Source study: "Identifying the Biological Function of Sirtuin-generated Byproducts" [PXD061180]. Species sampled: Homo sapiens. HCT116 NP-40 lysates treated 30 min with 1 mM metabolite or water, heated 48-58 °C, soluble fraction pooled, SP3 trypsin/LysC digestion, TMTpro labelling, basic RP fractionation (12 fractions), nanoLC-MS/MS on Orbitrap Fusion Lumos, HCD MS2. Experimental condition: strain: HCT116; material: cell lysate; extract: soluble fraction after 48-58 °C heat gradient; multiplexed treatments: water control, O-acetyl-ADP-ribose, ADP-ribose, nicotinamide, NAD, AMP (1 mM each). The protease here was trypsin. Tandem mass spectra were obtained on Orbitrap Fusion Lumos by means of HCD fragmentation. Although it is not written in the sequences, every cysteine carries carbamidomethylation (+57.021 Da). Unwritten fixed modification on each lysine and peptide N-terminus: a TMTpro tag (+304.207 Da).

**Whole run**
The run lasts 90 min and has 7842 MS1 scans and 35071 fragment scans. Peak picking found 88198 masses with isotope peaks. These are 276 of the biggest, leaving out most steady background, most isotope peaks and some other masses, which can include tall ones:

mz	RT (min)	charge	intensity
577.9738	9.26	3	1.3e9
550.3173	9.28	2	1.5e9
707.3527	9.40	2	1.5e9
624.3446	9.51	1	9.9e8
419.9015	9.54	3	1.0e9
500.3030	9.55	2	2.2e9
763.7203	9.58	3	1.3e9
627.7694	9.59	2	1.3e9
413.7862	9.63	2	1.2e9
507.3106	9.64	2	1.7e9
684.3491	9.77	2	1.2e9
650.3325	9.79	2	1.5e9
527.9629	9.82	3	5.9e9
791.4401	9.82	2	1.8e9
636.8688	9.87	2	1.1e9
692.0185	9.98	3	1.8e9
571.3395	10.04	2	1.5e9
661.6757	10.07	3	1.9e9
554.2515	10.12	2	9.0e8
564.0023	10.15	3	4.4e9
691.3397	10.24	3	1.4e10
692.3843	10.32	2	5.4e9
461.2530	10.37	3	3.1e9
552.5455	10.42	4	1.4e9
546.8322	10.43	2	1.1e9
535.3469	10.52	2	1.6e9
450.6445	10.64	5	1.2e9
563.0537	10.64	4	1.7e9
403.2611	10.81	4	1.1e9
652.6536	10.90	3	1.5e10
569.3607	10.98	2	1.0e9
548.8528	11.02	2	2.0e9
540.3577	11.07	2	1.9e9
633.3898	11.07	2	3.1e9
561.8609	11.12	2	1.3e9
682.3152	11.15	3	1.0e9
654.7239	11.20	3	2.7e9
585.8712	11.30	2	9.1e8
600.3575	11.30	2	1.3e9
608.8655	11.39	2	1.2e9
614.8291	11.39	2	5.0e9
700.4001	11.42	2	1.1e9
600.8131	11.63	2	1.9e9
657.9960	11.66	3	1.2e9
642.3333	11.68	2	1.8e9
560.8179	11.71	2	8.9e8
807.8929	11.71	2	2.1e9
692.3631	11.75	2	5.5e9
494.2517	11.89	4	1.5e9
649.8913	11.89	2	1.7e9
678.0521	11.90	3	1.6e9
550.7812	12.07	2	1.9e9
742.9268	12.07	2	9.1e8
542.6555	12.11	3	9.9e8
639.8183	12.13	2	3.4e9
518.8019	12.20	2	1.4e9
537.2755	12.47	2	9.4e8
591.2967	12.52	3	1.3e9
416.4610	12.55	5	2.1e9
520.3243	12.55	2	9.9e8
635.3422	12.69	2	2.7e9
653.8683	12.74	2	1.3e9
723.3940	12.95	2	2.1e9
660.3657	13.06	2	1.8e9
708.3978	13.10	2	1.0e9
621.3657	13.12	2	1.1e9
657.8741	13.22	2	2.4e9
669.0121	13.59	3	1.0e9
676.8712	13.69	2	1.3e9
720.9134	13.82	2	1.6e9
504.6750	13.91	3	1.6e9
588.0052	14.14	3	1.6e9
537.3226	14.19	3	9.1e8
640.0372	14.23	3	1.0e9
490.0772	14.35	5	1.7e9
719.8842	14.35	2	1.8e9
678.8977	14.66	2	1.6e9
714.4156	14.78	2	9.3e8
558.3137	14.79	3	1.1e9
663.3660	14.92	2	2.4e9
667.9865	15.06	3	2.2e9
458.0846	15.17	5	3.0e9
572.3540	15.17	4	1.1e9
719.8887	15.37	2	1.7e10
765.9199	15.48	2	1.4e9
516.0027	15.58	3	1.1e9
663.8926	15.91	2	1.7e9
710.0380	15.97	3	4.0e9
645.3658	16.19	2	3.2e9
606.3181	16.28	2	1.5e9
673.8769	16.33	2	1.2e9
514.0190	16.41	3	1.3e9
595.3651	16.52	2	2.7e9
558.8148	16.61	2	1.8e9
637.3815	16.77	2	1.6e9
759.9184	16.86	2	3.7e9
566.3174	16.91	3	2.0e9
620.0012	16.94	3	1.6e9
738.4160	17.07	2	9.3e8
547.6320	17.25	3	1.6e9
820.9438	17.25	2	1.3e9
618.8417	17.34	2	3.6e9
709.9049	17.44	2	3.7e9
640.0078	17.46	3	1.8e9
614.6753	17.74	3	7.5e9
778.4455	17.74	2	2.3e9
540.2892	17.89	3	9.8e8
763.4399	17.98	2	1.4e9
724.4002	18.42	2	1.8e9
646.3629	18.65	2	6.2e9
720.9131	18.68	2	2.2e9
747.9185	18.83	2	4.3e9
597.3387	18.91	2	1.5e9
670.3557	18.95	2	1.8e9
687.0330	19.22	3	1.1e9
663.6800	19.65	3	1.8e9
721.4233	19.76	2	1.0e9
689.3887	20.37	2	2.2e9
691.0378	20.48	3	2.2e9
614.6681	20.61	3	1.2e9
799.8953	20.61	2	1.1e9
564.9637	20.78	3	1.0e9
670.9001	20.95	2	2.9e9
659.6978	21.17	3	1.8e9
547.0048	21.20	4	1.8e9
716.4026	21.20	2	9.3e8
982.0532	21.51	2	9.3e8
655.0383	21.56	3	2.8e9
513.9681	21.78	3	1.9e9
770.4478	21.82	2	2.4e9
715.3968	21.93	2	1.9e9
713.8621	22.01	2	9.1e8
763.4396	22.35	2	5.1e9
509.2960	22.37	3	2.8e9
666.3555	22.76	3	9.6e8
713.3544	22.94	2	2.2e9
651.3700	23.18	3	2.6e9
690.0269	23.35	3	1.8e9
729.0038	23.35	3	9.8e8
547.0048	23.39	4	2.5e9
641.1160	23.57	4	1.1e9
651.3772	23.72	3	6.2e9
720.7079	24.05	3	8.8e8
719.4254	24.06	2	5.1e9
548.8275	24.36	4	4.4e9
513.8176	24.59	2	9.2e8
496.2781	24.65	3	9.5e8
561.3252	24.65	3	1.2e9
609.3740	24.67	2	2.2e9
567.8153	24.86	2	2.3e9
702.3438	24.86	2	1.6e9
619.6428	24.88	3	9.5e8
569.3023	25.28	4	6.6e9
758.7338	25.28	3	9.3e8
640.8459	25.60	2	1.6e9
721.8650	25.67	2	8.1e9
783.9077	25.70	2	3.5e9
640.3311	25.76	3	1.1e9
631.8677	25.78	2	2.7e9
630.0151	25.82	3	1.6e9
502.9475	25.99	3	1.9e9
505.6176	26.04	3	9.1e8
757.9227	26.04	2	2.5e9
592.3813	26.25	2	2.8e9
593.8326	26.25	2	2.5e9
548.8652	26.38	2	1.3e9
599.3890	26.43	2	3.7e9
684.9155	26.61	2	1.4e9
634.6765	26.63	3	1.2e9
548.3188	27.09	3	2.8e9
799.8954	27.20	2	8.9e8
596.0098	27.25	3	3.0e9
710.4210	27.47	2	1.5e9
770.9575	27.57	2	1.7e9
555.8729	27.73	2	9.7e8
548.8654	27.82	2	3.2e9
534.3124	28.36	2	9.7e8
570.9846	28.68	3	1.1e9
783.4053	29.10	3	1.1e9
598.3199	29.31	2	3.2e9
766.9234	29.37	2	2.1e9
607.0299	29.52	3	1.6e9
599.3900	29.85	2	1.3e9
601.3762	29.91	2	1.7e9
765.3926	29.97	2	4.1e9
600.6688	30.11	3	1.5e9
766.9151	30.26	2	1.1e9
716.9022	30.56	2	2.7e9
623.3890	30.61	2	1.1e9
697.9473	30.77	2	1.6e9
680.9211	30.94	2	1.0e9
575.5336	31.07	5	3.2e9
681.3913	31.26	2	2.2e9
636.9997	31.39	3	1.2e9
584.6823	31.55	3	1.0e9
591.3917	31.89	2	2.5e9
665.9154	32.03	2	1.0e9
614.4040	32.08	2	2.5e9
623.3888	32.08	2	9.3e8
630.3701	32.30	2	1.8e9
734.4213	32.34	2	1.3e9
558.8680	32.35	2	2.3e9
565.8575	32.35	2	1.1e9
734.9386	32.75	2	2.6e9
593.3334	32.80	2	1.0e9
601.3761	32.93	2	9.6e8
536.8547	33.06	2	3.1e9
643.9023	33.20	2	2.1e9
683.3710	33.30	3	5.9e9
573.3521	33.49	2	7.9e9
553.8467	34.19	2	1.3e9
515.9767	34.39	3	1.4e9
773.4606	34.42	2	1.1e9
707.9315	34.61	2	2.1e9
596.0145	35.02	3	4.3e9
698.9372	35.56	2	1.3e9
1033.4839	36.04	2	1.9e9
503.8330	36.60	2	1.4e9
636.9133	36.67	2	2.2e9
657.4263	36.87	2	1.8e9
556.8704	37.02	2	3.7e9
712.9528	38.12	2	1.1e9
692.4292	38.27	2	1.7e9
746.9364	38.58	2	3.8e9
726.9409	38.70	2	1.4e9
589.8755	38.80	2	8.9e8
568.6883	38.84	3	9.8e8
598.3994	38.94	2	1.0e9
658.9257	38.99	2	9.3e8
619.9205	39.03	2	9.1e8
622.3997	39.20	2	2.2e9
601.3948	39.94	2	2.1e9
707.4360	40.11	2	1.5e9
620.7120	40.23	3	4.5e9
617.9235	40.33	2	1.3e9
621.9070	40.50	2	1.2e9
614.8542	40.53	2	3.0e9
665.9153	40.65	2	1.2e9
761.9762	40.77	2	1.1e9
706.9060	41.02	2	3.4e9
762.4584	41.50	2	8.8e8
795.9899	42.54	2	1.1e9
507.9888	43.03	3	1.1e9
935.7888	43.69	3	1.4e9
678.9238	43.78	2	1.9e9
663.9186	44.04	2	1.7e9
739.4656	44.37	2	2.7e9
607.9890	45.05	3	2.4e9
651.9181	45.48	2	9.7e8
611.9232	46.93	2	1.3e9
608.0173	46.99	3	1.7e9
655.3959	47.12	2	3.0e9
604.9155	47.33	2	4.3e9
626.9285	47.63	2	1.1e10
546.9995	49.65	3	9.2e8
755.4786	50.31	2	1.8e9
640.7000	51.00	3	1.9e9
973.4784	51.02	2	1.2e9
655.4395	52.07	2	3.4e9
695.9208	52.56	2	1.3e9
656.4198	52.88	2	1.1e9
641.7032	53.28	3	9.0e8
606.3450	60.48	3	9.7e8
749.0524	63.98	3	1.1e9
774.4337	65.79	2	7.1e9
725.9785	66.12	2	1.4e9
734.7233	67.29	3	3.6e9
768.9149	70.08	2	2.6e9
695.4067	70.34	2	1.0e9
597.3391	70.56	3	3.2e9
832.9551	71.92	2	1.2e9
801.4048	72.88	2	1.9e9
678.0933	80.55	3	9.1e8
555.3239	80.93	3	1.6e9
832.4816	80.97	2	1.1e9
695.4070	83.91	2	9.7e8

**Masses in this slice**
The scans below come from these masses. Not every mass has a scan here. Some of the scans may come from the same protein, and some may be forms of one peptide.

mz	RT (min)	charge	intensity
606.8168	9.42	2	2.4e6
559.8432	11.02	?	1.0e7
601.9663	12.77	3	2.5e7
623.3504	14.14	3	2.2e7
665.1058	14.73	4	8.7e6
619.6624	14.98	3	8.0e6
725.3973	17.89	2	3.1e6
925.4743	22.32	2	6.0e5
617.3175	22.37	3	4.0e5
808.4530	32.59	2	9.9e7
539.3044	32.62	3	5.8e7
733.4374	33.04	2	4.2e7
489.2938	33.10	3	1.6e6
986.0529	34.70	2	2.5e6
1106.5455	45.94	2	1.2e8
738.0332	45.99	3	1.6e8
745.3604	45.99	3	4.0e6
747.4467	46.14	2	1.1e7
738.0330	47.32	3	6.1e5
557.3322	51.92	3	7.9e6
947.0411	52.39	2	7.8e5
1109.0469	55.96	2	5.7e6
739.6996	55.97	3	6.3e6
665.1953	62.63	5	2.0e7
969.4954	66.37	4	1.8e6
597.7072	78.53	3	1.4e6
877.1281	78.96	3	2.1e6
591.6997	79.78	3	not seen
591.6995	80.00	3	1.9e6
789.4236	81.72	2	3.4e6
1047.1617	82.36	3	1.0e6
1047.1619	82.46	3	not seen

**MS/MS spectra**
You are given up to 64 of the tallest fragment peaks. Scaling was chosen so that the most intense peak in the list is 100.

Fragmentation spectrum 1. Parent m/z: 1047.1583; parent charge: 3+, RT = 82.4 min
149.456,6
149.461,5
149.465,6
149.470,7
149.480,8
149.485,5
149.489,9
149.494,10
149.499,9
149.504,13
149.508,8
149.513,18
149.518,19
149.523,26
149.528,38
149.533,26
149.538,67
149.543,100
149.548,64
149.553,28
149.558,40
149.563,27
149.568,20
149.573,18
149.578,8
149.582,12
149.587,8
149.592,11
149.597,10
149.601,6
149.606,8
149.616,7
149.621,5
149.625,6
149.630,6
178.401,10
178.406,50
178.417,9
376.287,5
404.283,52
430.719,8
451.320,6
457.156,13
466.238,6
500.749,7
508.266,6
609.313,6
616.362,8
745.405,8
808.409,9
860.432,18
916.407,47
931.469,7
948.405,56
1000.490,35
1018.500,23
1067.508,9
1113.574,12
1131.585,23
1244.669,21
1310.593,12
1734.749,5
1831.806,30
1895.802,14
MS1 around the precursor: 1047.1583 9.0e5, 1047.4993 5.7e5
Proposed peptides:
#1 VPDEDASLIPPEM(ox)DNECVAQTWFR (very strong, 99%)
Source protein: Ral GTPase-activating protein subunit beta (RALGAPB, Q86X10)
Assigned peaks:
  376.287 a1
  404.283 b1
  457.156 internal-PDED
  508.266 y3
  609.313 y4
  616.362 b3
  745.405 b4
  808.409 y6
  860.432 b5
  916.407 y15-CH4SO++
  931.469 b6
  948.405 y15++
  1000.490 b7-H2O
  1018.500 b7
  1067.508 y8
  1113.574 b8-H2O
  1131.585 b8
  1244.669 b9
  1310.593 y10
  1734.749 y14-CH4SO
  1831.806 y15-CH4SO
  1895.802 y15

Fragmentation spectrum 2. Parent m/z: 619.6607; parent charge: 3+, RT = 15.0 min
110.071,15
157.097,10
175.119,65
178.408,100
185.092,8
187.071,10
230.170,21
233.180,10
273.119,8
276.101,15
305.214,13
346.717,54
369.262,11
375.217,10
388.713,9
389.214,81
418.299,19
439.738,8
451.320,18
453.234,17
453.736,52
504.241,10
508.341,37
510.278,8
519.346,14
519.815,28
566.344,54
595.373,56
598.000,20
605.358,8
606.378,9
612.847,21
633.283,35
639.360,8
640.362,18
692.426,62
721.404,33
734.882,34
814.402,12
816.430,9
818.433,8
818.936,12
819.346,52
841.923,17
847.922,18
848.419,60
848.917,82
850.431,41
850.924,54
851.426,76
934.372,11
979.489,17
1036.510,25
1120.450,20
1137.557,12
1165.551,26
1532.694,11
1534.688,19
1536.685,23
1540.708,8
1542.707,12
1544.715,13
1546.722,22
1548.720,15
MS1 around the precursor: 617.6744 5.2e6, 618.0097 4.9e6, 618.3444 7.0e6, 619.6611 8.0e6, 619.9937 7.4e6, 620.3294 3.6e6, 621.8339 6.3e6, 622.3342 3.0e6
Proposed peptides:
#1 KWDADEDVDR (strong, 95%)
Source protein: Glucose-induced degradation protein 4 homolog (GID4, Q8IVV7)
Assigned peaks:
  175.119 y1
  273.119 y2-NH3
  305.214 intact tag
  369.262 b1++
  389.214 y3
  504.241 y4
  519.815 b3++
  612.847 b5++
  633.283 y5
  734.882 b7++
  819.346 y7
  841.923 b9++
  934.372 y8
  1120.450 y9

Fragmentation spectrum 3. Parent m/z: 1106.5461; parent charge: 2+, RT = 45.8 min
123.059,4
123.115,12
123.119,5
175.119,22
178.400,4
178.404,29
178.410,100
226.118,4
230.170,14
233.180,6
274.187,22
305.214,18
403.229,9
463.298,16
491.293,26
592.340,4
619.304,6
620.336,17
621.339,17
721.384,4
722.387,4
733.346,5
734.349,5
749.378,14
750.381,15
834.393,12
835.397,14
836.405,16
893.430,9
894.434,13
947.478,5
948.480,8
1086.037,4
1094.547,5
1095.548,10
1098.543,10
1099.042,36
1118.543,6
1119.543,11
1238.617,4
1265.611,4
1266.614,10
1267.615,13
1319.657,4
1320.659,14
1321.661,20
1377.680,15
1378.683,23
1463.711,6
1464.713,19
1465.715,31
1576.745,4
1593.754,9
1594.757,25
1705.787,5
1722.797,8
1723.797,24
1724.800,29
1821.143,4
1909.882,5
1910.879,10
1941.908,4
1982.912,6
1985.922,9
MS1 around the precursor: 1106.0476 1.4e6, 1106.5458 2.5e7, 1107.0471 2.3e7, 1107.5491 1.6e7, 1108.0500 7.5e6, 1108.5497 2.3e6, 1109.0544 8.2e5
Proposed peptides:
#1 WEESGPQFITNSEEVR (very strong, 99%)
Source protein: Mitotic spindle assembly checkpoint protein MAD2A (MAD2L1, Q13257)
Assigned peaks:
  175.119 y1
  274.187 y2
  305.214 intact tag
  403.229 y3
  463.298 a1
  491.293 b1
  592.340 a2
  619.304 y5
  620.336 b2
  721.384 a3
  733.346 y6
  749.378 b3
  834.393 y7
  836.405 b4
  893.430 b5
  947.478 y8
  1094.547 y9
  1118.543 b7
  1265.611 b8
  1319.657 y11
  1378.683 b9
  1463.711 y13
  1576.745 b11-NH3

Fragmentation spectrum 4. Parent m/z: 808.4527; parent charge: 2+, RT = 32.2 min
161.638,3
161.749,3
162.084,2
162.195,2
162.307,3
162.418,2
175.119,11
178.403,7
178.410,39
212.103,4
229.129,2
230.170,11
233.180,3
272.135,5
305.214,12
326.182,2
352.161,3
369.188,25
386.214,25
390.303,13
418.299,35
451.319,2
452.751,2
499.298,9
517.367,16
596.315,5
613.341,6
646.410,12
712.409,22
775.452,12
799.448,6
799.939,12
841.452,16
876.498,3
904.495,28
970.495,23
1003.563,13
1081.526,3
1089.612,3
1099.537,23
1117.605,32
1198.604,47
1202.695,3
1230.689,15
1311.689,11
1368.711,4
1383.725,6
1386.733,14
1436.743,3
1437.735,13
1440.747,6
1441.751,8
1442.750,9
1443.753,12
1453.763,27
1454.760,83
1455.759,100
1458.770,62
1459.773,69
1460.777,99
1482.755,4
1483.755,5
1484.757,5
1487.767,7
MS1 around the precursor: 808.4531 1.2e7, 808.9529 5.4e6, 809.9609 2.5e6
Proposed peptides:
#1 LVEEEVNIPNR (very strong, 99%)
Source protein: Methionine adenosyltransferase 2 subunit beta (MAT2B, Q9NZL9)
Assigned peaks:
  175.119 y1
  272.135 y2-NH3
  305.214 intact tag
  369.188 y3-NH3
  386.214 y3
  390.303 a1
  418.299 b1
  499.298 y4
  517.367 b2
  596.315 y5-NH3
  613.341 y5
  646.410 b3
  712.409 y6
  775.452 b4
  799.448 p-H2O++
  799.939 p-NH3++
  841.452 y7
  876.498 a5
  904.495 b5
  970.495 y8
  1003.563 b6
  1081.526 y9-H2O
  1089.612 a7
  1099.537 y9
  1117.605 b7
  1198.604 y10
  1202.695 a8
  1230.689 b8

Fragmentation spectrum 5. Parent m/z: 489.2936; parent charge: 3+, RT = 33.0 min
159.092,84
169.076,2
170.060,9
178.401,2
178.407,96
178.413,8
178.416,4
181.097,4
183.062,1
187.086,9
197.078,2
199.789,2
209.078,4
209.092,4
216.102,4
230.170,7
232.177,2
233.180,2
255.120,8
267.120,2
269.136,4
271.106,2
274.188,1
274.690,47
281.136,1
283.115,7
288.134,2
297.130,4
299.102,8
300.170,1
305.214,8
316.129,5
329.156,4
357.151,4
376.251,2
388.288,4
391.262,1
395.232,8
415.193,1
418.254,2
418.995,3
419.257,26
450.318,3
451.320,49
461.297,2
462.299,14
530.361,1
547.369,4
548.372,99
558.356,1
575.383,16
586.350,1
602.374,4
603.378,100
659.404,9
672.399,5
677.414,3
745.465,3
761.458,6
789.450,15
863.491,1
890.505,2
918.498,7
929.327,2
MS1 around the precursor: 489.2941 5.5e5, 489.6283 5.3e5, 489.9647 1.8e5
Proposed peptides:
#1 NALWEPK (very strong, 98%)
Source protein: Nuclear nucleic acid-binding protein C1D (C1D, Q13901)
Assigned peaks:
  159.092 immonium W
  274.690 y2++
  288.134 internal-WE-CO
  300.170 internal-LW
  305.214 intact tag
  316.129 internal-WE
  391.262 a1
  419.257 b1
  451.320 y1
  462.299 a2
  530.361 y2-H2O
  548.372 y2
  575.383 a3
  586.350 b3-NH3
  603.378 b3
  659.404 y3-H2O
  677.414 y3
  761.458 a4
  789.450 b4
  863.491 y4
  890.505 a5
  918.498 b5

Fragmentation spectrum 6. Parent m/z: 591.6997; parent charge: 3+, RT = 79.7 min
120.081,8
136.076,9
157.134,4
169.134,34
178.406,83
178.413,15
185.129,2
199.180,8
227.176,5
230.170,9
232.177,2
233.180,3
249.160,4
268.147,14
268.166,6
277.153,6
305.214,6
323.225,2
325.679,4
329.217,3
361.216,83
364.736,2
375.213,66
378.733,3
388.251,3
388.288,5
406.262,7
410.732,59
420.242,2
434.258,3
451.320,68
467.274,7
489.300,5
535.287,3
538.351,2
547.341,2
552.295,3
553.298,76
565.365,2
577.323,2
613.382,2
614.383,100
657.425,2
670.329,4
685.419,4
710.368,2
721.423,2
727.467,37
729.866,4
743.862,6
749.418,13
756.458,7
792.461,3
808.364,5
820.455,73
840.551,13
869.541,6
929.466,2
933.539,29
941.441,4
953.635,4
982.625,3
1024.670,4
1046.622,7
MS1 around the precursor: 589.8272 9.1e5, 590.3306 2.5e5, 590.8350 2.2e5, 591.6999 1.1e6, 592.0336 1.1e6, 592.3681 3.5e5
Proposed peptides:
#1 TM(ox)PVAILLYK (very strong, 99%)
Source protein: Erythroid differentiation-related factor 1 (EDRF1, Q3B7T1)
Assigned peaks:
  136.076 immonium Y
  157.134 internal-AI-CO
  185.129 internal-AI
  199.180 internal-IL-CO
  227.176 internal-IL
  249.160 internal-LY-CO
  268.166 internal-PVA
  277.153 internal-LY
  305.214 intact tag
  406.262 b1
  451.320 y1
  489.300 b2-CH4SO
  535.287 b2-H2O
  553.298 b2
  614.383 y2
  685.419 b4-CH4SO
  721.423 a4
  727.467 y3
  749.418 b4
  756.458 b5-CH4SO
  792.461 a5
  820.455 b5
  840.551 y4
  869.541 b6-CH4SO
  933.539 b6
  953.635 y5
  982.625 b7-CH4SO
  1024.670 y6
  1046.622 b7

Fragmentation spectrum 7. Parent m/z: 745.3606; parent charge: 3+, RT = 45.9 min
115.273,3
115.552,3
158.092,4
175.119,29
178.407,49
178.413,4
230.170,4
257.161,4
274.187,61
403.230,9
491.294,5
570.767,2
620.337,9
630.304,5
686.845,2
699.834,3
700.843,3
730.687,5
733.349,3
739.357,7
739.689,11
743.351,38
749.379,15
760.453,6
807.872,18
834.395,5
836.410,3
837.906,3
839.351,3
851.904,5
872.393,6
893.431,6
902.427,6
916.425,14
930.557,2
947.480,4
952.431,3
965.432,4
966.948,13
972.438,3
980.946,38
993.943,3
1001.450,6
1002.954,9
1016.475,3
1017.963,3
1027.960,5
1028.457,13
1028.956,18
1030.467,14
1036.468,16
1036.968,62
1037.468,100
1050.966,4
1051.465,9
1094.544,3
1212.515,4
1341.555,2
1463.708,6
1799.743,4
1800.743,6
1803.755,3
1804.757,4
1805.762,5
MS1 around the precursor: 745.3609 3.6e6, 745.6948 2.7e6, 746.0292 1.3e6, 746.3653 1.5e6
Proposed peptides: no confident match

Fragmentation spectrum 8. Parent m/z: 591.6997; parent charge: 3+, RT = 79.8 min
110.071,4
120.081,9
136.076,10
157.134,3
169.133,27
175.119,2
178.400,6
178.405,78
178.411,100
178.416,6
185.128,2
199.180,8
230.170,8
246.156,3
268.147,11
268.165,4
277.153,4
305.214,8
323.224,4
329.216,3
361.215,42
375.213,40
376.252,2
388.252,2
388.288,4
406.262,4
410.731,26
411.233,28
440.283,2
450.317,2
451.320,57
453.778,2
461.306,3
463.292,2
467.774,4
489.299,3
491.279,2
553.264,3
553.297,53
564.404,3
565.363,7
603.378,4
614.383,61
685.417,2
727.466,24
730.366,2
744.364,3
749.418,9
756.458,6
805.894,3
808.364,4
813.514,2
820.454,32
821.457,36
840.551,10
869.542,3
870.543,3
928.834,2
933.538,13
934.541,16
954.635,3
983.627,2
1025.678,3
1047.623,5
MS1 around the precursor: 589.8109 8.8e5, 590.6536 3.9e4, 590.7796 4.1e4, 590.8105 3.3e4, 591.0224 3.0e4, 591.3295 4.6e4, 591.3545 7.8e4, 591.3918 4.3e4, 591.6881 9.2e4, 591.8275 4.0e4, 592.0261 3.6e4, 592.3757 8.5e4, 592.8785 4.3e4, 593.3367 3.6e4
Same precursor as scan 6 and at about the same time. Shared peaks include scan 6's b2, b4, b5, b6, y1, y2, y3 and y4.
Proposed peptides:
#1 TM(ox)PVAILLYK (very strong, 99%)
Source protein: Erythroid differentiation-related factor 1 (EDRF1, Q3B7T1)
Assigned peaks:
  136.076 immonium Y
  268.165 internal-PVA
  305.214 intact tag
  406.262 b1
  451.320 y1
  489.299 b2-CH4SO
  553.297 b2
  614.383 y2
  685.417 b4-CH4SO
  727.466 y3
  749.418 b4
  756.458 b5-CH4SO
  820.454 b5
  840.551 y4
  869.542 b6-CH4SO
  933.538 b6

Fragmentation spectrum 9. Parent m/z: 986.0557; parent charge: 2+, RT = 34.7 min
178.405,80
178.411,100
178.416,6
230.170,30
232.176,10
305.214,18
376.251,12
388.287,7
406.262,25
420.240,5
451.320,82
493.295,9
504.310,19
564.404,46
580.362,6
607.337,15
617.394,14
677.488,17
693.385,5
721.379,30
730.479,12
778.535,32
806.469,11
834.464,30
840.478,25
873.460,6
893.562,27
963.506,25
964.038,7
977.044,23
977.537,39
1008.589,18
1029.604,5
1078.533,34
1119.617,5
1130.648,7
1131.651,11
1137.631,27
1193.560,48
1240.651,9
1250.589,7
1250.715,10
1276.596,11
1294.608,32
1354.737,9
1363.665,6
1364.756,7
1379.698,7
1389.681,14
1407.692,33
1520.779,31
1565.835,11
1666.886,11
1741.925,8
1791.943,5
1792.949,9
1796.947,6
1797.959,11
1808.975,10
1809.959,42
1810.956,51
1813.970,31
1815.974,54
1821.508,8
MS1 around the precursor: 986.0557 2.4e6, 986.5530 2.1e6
Proposed peptides:
#1 TSNNIEDDTILK (strong, 90%)
Source protein: Erythroid differentiation-related factor 1 (EDRF1, Q3B7T1)
Assigned peaks:
  305.214 intact tag
  406.262 b1
  451.320 y1
  493.295 b2
  564.404 y2
  607.337 b3
  677.488 y3
  693.385 a4
  721.379 b4
  778.535 y4
  806.469 a5
  834.464 b5
  893.562 y5
  963.506 b6
  977.044 p-H2O++
  977.537 p-NH3++
  1008.589 y6
  1078.533 b7
  1119.617 y7-H2O
  1137.631 y7
  1193.560 b8
  1250.715 y8
  1276.596 b9-H2O
  1294.608 b9
  1364.756 y9
  1379.698 a10
  1389.681 b10-H2O
  1407.692 b10
  1520.779 b11
  1565.835 y11

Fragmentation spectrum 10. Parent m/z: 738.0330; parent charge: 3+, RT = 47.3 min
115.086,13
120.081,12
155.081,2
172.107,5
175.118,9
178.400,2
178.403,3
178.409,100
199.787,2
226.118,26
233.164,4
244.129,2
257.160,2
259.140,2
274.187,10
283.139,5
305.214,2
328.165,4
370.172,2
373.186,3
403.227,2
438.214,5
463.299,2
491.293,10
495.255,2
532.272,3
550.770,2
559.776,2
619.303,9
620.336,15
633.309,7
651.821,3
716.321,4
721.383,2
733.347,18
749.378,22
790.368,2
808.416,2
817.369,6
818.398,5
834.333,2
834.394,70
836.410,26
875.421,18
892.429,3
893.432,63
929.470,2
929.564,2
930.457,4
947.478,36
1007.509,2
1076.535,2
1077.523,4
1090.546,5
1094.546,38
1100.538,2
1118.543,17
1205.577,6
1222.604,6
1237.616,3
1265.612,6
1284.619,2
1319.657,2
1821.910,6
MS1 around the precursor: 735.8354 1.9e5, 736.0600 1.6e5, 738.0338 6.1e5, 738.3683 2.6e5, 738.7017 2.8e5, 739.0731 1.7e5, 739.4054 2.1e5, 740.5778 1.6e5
Same neutral mass as scan 3, in a different charge state, but 2 min later. Shared peaks include that scan's y2, y3, y5, y6, y7, y8, y9 and y11.
Proposed peptides:
#1 WEESGPQFITNSEEVR (very strong, 99%)
Source protein: Mitotic spindle assembly checkpoint protein MAD2A (MAD2L1, Q13257)
Assigned peaks:
  120.081 immonium F
  155.081 internal-GP
  175.118 y1
  226.118 internal-PQ
  257.160 y2-NH3
  274.187 y2
  283.139 internal-GPQ
  305.214 intact tag
  370.172 internal-SGPQ
  373.186 internal-PQF
  403.227 y3
  463.299 a1
  491.293 b1
  532.272 y4
  619.303 y5
  620.336 b2
  651.821 y11-NH3++
  716.321 y6-NH3
  721.383 a3
  733.347 y6
  749.378 b3
  808.416 a4
  817.369 y7-NH3
  818.398 b4-H2O
  834.394 y7
  836.410 b4
  875.421 b5-H2O
  893.432 b5
  929.470 y8-H2O
  930.457 y8-NH3
  947.478 y8
  1076.535 y9-H2O
  1077.523 y9-NH3
  1090.546 a7
  1094.546 y9
  1100.538 b7-H2O
  1118.543 b7
  1205.577 y10-NH3
  1222.604 y10
  1237.616 a8
  1265.612 b8
  1319.657 y11

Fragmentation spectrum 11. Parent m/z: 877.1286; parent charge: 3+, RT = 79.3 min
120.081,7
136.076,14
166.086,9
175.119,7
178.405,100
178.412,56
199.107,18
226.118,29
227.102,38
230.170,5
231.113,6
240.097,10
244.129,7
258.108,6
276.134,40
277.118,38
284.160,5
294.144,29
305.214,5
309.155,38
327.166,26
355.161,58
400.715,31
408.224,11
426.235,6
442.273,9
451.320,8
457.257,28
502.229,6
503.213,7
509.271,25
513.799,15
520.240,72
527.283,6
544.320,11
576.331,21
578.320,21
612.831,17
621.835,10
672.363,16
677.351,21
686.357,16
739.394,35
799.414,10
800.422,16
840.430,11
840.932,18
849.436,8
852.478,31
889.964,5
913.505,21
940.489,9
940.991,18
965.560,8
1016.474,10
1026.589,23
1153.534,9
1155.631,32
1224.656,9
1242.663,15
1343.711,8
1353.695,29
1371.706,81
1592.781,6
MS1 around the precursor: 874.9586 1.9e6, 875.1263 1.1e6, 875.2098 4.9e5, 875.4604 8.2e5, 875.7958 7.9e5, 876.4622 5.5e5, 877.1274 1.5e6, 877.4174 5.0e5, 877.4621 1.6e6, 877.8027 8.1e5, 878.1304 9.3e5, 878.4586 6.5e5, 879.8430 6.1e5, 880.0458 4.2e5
Proposed peptides:
#1 HTEQLLESEPQTVTLVPEQF (very strong, 99%)
Source protein: Poly(ADP-ribose) glycohydrolase (PARG, Q86W56)
Assigned peaks:
  120.081 immonium F
  166.086 y1
  199.107 internal-EP-CO
  226.118 internal-PQ
  227.102 internal-EP
  240.097 internal-EQ-H2O
  258.108 internal-EQ
  276.134 y2-H2O
  277.118 y2-NH3
  294.144 y2
  305.214 intact tag
  309.155 internal-PQT-H2O
  327.166 internal-PQT
  355.161 internal-EPQ
  400.715 b4++
  426.235 internal-PQTV
  442.273 b1
  457.257 b5++
  502.229 y4-H2O
  503.213 y4-NH3
  513.799 b6++
  520.240 y4
  527.283 internal-PQTVT
  578.320 b7++
  612.831 b8-H2O++
  621.835 b8++
  672.363 b3
  677.351 b9-H2O++
  686.357 b9++
  800.422 b4
  840.430 b12-H2O++
  840.932 b12-H2O++ M+1
  849.436 b12++
  889.964 b13-H2O++
  913.505 b5
  940.489 b14-H2O++
  940.991 b14-H2O++ M+1
  1026.589 b6
  1155.631 b7
  1224.656 b8-H2O
  1242.663 b8
  1343.711 a9
  1353.695 b9-H2O
  1371.706 b9

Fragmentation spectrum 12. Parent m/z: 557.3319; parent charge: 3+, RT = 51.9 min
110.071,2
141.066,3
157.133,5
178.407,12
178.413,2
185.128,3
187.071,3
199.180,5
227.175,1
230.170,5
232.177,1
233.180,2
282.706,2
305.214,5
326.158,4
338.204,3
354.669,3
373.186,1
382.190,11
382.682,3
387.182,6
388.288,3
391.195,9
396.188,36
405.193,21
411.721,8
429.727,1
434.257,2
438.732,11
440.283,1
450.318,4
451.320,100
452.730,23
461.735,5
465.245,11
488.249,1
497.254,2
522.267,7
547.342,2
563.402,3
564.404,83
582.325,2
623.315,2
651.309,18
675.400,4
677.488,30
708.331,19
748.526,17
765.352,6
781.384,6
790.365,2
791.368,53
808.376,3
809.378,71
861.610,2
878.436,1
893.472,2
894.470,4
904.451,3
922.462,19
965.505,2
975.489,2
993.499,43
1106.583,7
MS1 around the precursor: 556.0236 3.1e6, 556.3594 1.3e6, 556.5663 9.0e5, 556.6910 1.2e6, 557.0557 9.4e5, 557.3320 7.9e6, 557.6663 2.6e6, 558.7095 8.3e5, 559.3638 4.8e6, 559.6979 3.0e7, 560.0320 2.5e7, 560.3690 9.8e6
Proposed peptides:
#1 CGEGTLALLK (very strong, 99%)
Source protein: Probable E3 ubiquitin-protein ligase TRIML2 (TRIML2, Q8N7C3)
Assigned peaks:
  157.133 internal-LA-CO
  185.128 internal-LA
  187.071 internal-GE
  199.180 internal-LL-CO
  227.175 internal-LL
  282.706 y2++
  305.214 intact tag
  451.320 y1
  465.245 b1
  522.267 b2
  564.404 y2
  623.315 a3
  651.309 b3
  677.488 y3
  708.331 b4
  748.526 y4
  781.384 a5
  791.368 b5-H2O
  809.378 b5
  861.610 y5
  894.470 a6
  904.451 b6-H2O
  922.462 b6
  965.505 a7
  975.489 b7-H2O
  993.499 b7
  1106.583 b8

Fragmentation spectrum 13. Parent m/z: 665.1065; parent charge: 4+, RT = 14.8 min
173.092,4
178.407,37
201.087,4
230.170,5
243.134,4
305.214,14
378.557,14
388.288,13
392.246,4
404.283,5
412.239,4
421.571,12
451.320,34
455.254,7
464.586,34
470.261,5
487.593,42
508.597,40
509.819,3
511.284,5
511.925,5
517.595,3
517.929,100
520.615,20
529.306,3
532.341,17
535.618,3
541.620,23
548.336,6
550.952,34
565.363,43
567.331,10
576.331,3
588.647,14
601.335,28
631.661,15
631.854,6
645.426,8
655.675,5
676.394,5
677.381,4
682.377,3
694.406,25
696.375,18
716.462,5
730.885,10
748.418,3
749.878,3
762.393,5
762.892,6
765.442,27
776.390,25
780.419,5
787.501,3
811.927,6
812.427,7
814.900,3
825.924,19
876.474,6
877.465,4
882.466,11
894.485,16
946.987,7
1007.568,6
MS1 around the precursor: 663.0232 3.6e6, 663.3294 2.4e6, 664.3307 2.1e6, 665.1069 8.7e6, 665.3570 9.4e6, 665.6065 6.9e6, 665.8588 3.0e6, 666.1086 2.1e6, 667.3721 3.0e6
Proposed peptides:
#1 SHGKDEECVLEAENK (very strong, 99%)
Source protein: B-cell receptor-associated protein 29 (BCAP29, Q9UHQ4)
Assigned peaks:
  173.092 internal-EA-CO
  201.087 internal-EA
  243.134 internal-LE
  305.214 intact tag
  378.557 b5+++
  392.246 b1
  421.571 b6+++
  451.320 y1
  464.586 b7+++
  509.819 b4++
  517.929 b8+++
  529.306 b2
  548.336 y2-NH3
  550.952 b9+++
  565.363 y2
  567.331 b5++
  588.647 b10+++
  631.661 b11+++
  631.854 b6++
  676.394 y3-H2O
  677.381 y3-NH3
  694.406 y3
  696.375 b7++
  748.418 y4-NH3
  765.442 y4
  776.390 b8++
  825.924 b9++
  876.474 y5-H2O
  877.465 y5-NH3
  882.466 b10++
  894.485 y5
  946.987 b11++
  1007.568 y6

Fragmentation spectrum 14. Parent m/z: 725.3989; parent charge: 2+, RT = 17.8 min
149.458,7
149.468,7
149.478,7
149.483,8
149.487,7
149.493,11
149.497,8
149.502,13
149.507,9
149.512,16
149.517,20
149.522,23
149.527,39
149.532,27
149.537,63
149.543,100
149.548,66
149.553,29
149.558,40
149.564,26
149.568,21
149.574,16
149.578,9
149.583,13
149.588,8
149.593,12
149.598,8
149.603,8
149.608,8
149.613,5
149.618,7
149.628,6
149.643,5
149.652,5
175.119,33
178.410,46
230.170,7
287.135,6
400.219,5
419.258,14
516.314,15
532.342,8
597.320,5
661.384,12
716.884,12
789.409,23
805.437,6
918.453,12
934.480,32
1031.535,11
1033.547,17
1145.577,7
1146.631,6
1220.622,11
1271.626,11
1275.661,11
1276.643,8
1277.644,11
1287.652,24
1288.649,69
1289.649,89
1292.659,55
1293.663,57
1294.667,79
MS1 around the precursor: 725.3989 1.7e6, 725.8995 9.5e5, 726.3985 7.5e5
Proposed peptides:
#1 NIESGEVLER (very strong, 99%)
Source protein: Mitotic spindle assembly checkpoint protein MAD2A (MAD2L1, Q13257)
Assigned peaks:
  175.119 y1
  287.135 y2-NH3
  400.219 y3-NH3
  419.258 b1
  516.314 y4
  532.342 b2
  661.384 b3
  716.884 p-NH3++
  789.409 y7
  805.437 b5
  918.453 y8
  934.480 b6
  1031.535 y9
  1033.547 b7
  1146.631 b8

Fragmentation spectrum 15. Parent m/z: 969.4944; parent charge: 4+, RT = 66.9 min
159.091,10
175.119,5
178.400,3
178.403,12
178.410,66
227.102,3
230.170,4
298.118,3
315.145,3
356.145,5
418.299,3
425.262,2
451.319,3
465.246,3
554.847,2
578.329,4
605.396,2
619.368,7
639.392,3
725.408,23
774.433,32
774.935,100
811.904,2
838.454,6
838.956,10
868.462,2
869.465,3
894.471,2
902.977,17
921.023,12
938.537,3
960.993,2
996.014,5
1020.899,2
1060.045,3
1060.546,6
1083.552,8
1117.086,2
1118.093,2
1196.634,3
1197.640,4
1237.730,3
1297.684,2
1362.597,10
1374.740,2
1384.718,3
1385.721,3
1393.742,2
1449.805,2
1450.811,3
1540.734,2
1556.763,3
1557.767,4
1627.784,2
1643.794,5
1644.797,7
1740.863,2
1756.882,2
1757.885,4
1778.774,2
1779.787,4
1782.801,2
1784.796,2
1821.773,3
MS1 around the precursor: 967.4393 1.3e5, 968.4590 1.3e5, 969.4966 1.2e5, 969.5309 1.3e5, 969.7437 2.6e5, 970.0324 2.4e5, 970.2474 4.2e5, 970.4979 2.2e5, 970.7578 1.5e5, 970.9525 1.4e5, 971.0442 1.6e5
Proposed peptides:
#1 IKEEEPDPEEWQLSGDSTLNTNDLTHLR (very strong, 99%)
Source protein: Transcription factor Sp3 (SP3, Q02447)
Assigned peaks:
  159.091 immonium W
  175.119 y1
  356.145 internal-EEP
  418.299 b1
  425.262 y3
  554.847 b4++
  619.368 b5++
  639.392 y5
  725.408 b7++
  838.454 b9++
  838.956 b9++ M+1
  868.462 y7
  869.465 y7 M+1
  894.471 b10-NH3++
  902.977 b10++
  996.014 b11++
  1060.045 b12++
  1060.546 b12++ M+1
  1083.552 y9
  1196.634 y10
  1197.640 y10 M+1
  1237.730 b5
  1297.684 y11
  1384.718 y12
  1385.721 y12 M+1
  1449.805 b7
  1450.811 b7 M+1
  1556.763 y14
  1557.767 y14 M+1
  1643.794 y15
  1644.797 y15 M+1
  1756.882 y16
  1757.885 y16 M+1

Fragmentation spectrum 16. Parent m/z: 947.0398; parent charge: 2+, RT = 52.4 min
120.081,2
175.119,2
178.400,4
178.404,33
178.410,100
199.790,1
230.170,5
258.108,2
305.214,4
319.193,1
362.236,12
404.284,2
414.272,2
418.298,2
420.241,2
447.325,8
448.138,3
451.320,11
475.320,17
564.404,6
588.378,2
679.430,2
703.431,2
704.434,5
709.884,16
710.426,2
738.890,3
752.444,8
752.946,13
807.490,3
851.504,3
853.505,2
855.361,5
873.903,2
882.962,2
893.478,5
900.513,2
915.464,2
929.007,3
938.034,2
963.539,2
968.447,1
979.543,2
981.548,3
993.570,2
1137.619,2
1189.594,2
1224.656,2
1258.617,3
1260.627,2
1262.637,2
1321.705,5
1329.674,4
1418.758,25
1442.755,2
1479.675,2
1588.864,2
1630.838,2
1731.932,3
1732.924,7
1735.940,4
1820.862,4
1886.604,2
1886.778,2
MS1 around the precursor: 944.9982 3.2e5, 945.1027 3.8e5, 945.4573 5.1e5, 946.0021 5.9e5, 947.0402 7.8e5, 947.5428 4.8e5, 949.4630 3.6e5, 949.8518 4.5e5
Proposed peptides:
#1 GLPPSGSWQDLK (very strong, 99%)
Source protein: Serine/arginine-rich splicing factor 1 (SRSF1, Q07955) (or a close relative)
Assigned peaks:
  305.214 intact tag
  362.236 b1
  447.325 a2
  451.320 y1
  475.320 b2
  564.404 y2
  679.430 y3
  709.884 y10++
  807.490 y4
  900.513 b7
  938.034 p-H2O++
  993.570 y5
  1137.619 y7
  1224.656 y8
  1321.705 y9
  1329.674 b10
  1418.758 y10
  1442.755 b11

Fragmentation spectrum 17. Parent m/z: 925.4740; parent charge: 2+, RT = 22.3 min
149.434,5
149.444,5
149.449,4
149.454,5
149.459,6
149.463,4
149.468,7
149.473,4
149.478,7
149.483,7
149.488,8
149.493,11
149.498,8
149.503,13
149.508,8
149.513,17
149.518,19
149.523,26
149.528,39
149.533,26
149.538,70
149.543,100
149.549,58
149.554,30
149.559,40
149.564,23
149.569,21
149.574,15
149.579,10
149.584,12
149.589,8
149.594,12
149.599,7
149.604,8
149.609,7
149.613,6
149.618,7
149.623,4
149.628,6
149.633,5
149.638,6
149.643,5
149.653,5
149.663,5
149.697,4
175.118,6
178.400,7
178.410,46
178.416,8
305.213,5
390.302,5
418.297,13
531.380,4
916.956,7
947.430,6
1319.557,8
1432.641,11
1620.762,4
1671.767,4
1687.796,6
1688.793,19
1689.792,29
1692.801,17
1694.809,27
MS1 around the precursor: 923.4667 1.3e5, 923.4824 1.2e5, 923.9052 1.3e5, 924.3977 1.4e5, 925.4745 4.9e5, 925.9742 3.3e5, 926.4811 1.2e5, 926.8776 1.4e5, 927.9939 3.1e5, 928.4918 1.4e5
Proposed peptides:
#1 LLNEECEQNLQR (strong, 90%)
Source protein: Probable E3 ubiquitin-protein ligase TRIML2 (TRIML2, Q8N7C3)
Assigned peaks:
  175.118 y1
  305.213 intact tag
  390.302 a1
  418.297 b1
  531.380 b2
  916.956 p-NH3++
  947.430 y7
  1319.557 y10
  1432.641 y11

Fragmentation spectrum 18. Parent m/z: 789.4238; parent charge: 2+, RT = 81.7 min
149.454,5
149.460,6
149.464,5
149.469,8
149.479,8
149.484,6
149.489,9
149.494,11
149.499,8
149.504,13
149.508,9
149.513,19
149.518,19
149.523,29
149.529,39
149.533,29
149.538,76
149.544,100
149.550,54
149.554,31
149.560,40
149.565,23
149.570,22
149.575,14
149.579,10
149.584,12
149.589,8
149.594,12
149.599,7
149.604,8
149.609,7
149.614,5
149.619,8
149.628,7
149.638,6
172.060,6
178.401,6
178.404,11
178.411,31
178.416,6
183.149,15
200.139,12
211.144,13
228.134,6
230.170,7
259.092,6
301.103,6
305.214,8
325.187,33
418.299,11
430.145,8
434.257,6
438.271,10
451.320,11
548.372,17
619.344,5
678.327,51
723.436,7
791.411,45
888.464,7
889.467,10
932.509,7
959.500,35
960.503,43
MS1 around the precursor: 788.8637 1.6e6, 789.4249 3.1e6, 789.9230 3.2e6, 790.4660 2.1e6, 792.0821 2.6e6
Proposed peptides:
#1 EEDIPAPLNLY (weak, 60%)
Source protein: Methionine adenosyltransferase 2 subunit beta (MAT2B, Q9NZL9), if the peptide is right
Assigned peaks:
  305.214 intact tag
  434.257 b1
  619.344 y5
  678.327 b3
  791.411 b4
  888.464 b5
  959.500 b6

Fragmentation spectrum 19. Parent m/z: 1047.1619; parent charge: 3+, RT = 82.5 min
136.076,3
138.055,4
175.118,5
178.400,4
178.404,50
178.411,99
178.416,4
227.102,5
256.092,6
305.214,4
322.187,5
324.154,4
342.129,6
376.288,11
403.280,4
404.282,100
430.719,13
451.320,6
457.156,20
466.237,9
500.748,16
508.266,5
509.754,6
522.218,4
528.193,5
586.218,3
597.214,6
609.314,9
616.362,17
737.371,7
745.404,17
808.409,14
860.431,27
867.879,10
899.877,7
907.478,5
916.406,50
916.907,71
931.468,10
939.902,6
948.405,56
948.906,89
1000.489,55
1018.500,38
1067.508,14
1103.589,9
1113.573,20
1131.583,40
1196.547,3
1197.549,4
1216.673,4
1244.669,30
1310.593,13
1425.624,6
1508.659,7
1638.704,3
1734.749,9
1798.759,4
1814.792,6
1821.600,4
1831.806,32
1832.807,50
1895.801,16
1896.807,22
Same precursor as scan 1 and at about the same time. Recurring here: scan 1's b9, y3, y4, y6, y8, y10, y15 and y15++.
Proposed peptides:
#1 VPDEDASLIPPEM(ox)DNECVAQTWFR (very strong, 99%)
Source protein: Ral GTPase-activating protein subunit beta (RALGAPB, Q86X10)
Assigned peaks:
  175.118 y1
  227.102 internal-PE
  305.214 intact tag
  322.187 y2
  324.154 internal-PPE
  342.129 internal-PDE
  376.288 a1
  404.282 b1
  457.156 internal-PDED
  508.266 y3
  528.193 internal-PDEDA
  586.218 internal-PPEM(ox)D
  609.314 y4
  616.362 b3
  737.371 y5
  745.404 b4
  808.409 y6
  860.431 b5
  867.879 y14-CH4SO++
  899.877 y14++
  907.478 y7
  916.406 y15-CH4SO++
  916.907 y15-CH4SO++ M+1
  931.468 b6
  948.405 y15++
  948.906 y15++ M+1
  1000.489 b7-H2O
  1018.500 b7
  1067.508 y8
  1103.589 a8
  1113.573 b8-H2O
  1131.583 b8
  1196.547 y9
  1197.549 y9 M+1
  1216.673 a9
  1244.669 b9
  1310.593 y10
  1425.624 y11
  1508.659 y12-CH4SO
  1734.749 y14-CH4SO
  1798.759 y14
  1831.806 y15-CH4SO
  1832.807 y15-CH4SO M+1
  1895.801 y15
  1896.807 y15 M+1

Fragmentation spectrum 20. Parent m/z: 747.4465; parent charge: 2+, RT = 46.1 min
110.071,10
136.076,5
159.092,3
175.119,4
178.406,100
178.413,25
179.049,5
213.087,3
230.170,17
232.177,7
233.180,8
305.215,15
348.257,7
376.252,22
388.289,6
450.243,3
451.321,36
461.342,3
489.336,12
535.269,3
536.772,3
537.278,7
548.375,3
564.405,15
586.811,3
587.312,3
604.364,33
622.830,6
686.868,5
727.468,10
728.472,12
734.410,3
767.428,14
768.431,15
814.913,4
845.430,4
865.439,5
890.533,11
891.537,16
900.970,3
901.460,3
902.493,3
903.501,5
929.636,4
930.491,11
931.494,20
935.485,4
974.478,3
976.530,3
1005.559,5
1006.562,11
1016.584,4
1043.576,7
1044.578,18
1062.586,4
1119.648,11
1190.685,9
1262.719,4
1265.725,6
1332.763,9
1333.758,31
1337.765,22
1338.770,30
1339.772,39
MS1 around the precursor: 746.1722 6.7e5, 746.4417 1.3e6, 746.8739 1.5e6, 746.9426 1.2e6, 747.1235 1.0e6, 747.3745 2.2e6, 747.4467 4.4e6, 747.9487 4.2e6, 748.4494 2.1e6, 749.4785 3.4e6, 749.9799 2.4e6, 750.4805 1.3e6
Proposed peptides:
#1 AIDYYLK (very strong, 99%)
Source protein: Erythroid differentiation-related factor 1 (EDRF1, Q3B7T1)
Assigned peaks:
  136.076 immonium Y
  305.215 intact tag
  348.257 a1
  376.252 b1
  451.321 y1
  461.342 a2
  489.336 b2
  564.405 y2
  604.364 b3
  727.468 y3
  767.428 b4
  890.533 y4
  902.493 a5
  930.491 b5
  1005.559 y5
  1043.576 b6

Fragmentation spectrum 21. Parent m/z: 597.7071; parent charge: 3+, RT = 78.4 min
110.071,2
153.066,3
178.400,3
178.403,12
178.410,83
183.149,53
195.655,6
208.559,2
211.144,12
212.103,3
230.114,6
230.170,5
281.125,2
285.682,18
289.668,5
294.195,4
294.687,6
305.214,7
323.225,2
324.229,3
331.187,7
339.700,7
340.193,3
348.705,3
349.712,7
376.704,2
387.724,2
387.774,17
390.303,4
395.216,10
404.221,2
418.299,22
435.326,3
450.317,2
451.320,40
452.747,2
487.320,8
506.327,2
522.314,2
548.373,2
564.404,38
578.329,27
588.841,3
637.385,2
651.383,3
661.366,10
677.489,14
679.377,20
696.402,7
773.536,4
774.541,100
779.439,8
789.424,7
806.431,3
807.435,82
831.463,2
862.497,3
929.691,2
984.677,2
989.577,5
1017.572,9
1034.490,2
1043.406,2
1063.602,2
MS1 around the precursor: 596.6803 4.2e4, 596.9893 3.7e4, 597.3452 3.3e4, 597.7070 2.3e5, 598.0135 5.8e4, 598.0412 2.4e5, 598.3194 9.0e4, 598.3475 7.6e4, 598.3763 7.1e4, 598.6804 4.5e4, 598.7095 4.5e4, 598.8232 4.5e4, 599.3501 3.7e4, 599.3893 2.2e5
Proposed peptides:
#1 ICTQPIPLLK (very strong, 99%)
Source protein: Poly(ADP-ribose) glycohydrolase (PARG, Q86W56)
Assigned peaks:
  183.149 internal-PI-CO
  211.144 internal-PI
  212.103 internal-TQ-H2O
  230.114 internal-TQ
  305.214 intact tag
  324.229 internal-IPL
  387.774 y4++
  390.303 a1
  418.299 b1
  451.320 y1
  564.404 y2
  578.329 b2
  651.383 a3
  661.366 b3-H2O
  677.489 y3
  679.377 b3
  774.541 y4
  779.439 a4
  789.424 b4-H2O
  807.435 b4
  984.677 y6
  989.577 a6
  1017.572 b6

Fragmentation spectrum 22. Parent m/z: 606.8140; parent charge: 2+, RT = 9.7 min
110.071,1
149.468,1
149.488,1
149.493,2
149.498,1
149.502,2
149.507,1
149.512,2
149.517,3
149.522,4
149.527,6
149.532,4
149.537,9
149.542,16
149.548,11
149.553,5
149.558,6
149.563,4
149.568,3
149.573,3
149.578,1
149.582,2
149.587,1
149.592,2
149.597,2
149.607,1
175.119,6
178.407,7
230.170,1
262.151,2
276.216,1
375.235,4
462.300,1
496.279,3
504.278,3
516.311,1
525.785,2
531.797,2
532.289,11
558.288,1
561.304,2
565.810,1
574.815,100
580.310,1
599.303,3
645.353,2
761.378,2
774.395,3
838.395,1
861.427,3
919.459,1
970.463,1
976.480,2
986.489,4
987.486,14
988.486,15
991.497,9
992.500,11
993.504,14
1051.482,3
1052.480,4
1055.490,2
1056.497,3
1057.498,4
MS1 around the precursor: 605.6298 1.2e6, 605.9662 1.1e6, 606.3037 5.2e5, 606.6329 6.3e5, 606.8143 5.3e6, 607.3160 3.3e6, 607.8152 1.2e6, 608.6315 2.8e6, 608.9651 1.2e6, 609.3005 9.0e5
Proposed peptides:
#1 M(ox)QEESLR (strong, 90%)
Source protein: SLAIN motif-containing protein 2 (SLAIN2, Q9P270)
Assigned peaks:
  175.119 y1
  375.235 y3
  504.278 y4
  516.311 b2-CH4SO
  574.815 p-CH4SO++
  580.310 b2
  645.353 b3-CH4SO
  761.378 y6
  774.395 b4-CH4SO
  838.395 b4
  861.427 b5-CH4SO

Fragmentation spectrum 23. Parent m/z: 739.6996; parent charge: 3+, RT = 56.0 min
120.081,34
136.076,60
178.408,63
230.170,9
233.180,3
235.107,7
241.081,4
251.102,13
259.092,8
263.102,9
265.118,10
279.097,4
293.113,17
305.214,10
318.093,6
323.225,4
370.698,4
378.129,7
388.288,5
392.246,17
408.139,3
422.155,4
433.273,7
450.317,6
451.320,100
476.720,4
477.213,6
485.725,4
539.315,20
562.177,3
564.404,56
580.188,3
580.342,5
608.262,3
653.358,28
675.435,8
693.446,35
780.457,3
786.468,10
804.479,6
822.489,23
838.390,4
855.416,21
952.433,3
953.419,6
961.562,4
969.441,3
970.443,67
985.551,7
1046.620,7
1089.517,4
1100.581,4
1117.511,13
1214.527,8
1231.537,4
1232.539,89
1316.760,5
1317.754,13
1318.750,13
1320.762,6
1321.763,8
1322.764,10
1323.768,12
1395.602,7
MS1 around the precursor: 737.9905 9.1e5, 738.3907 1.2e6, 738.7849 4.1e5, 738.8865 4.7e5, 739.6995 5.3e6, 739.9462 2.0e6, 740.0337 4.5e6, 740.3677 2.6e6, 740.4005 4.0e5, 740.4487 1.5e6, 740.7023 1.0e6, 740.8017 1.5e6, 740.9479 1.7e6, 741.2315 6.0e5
Proposed peptides:
#1 SFNSDDFDYEELK (very strong, 99%)
Source protein: Glucose-induced degradation protein 4 homolog (GID4, Q8IVV7)
Assigned peaks:
  120.081 immonium F
  136.076 immonium Y
  235.107 internal-DF-CO
  241.081 internal-EE-H2O
  251.102 internal-DY-CO
  259.092 internal-EE
  263.102 internal-DF
  265.118 internal-YE-CO
  279.097 internal-DY
  293.113 internal-YE
  305.214 intact tag
  318.093 internal-SDD
  378.129 internal-DDF
  392.246 b1
  408.139 internal-DYE
  422.155 internal-YEE
  451.320 y1
  539.315 b2
  564.404 y2
  653.358 b3
  675.435 y3-H2O
  693.446 y3
  804.479 y4-H2O
  822.489 y4
  838.390 b5-NH3
  855.416 b5
  952.433 b6-H2O
  953.419 b6-NH3
  970.443 b6
  985.551 y5
  1089.517 a7
  1100.581 y6
  1117.511 b7
  1214.527 b8-H2O
  1232.539 b8
  1395.602 b9

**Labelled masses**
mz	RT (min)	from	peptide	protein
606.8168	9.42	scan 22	M(ox)QEESLR	SLAIN2
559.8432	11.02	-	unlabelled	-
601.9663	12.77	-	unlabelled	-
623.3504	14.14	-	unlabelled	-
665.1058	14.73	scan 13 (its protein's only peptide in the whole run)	SHGKDEECVLEAENK	BCAP29 (rests on one peptide)
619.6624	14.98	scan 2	KWDADEDVDR	GID4
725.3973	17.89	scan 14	NIESGEVLER	MAD2L1
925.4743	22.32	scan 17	LLNEECEQNLQR	TRIML2
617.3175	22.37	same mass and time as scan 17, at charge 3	LLNEECEQNLQR	TRIML2
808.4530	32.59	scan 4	LVEEEVNIPNR	MAT2B
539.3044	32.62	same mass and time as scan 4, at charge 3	LVEEEVNIPNR	MAT2B
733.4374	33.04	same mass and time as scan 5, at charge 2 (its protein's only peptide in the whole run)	NALWEPK	C1D (rests on one peptide)
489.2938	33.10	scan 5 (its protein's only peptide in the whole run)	NALWEPK	C1D (rests on one peptide)
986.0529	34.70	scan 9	TSNNIEDDTILK	EDRF1
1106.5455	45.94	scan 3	WEESGPQFITNSEEVR	MAD2L1
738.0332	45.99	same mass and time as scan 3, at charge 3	WEESGPQFITNSEEVR	MAD2L1
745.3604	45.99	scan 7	unlabelled	-
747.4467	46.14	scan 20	AIDYYLK	EDRF1
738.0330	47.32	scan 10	WEESGPQFITNSEEVR	MAD2L1
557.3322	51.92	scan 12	CGEGTLALLK	TRIML2
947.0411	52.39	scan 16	GLPPSGSWQDLK	SRSF1 (or a close relative)
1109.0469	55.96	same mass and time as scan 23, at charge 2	SFNSDDFDYEELK	GID4
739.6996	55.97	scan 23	SFNSDDFDYEELK	GID4
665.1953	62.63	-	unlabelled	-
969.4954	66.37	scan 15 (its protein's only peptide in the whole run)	IKEEEPDPEEWQLSGDSTLNTNDLTHLR	SP3 (rests on one peptide)
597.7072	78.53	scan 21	ICTQPIPLLK	PARG
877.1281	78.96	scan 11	HTEQLLESEPQTVTLVPEQF	PARG
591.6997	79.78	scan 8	TM(ox)PVAILLYK	EDRF1
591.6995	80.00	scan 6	TM(ox)PVAILLYK	EDRF1
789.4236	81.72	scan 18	EEDIPAPLNLY (uncertain)	MAT2B, if the peptide is right
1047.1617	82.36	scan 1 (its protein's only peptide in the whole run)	VPDEDASLIPPEM(ox)DNECVAQTWFR	RALGAPB (rests on one peptide)
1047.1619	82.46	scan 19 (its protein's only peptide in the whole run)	VPDEDASLIPPEM(ox)DNECVAQTWFR	RALGAPB (rests on one peptide)

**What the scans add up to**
- Scans 2 and 23: 2 peptides of Glucose-induced degradation protein 4 homolog (GID4, Q8IVV7). These scans cover residues 190-199 and 214-226 of its 300 residues.
- Scans 3, 10 and 14: 2 peptides of Mitotic spindle assembly checkpoint protein MAD2A (MAD2L1, Q13257). These scans cover residues 90-99 and 167-182 of its 205 residues.
- Scans 6, 8, 9 and 20: 3 peptides of Erythroid differentiation-related factor 1 (EDRF1, Q3B7T1). These scans cover residues 453-462, 939-945 and 1181-1192 of its 1238 residues.
- Scans 11 and 21: 2 peptides of Poly(ADP-ribose) glycohydrolase (PARG, Q86W56). These scans cover residues 163-182 and 607-616 of its 976 residues.
- Scans 12 and 17: 2 peptides of Probable E3 ubiquitin-protein ligase TRIML2 (TRIML2, Q8N7C3). These scans cover residues 115-126 and 198-207 of its 437 residues.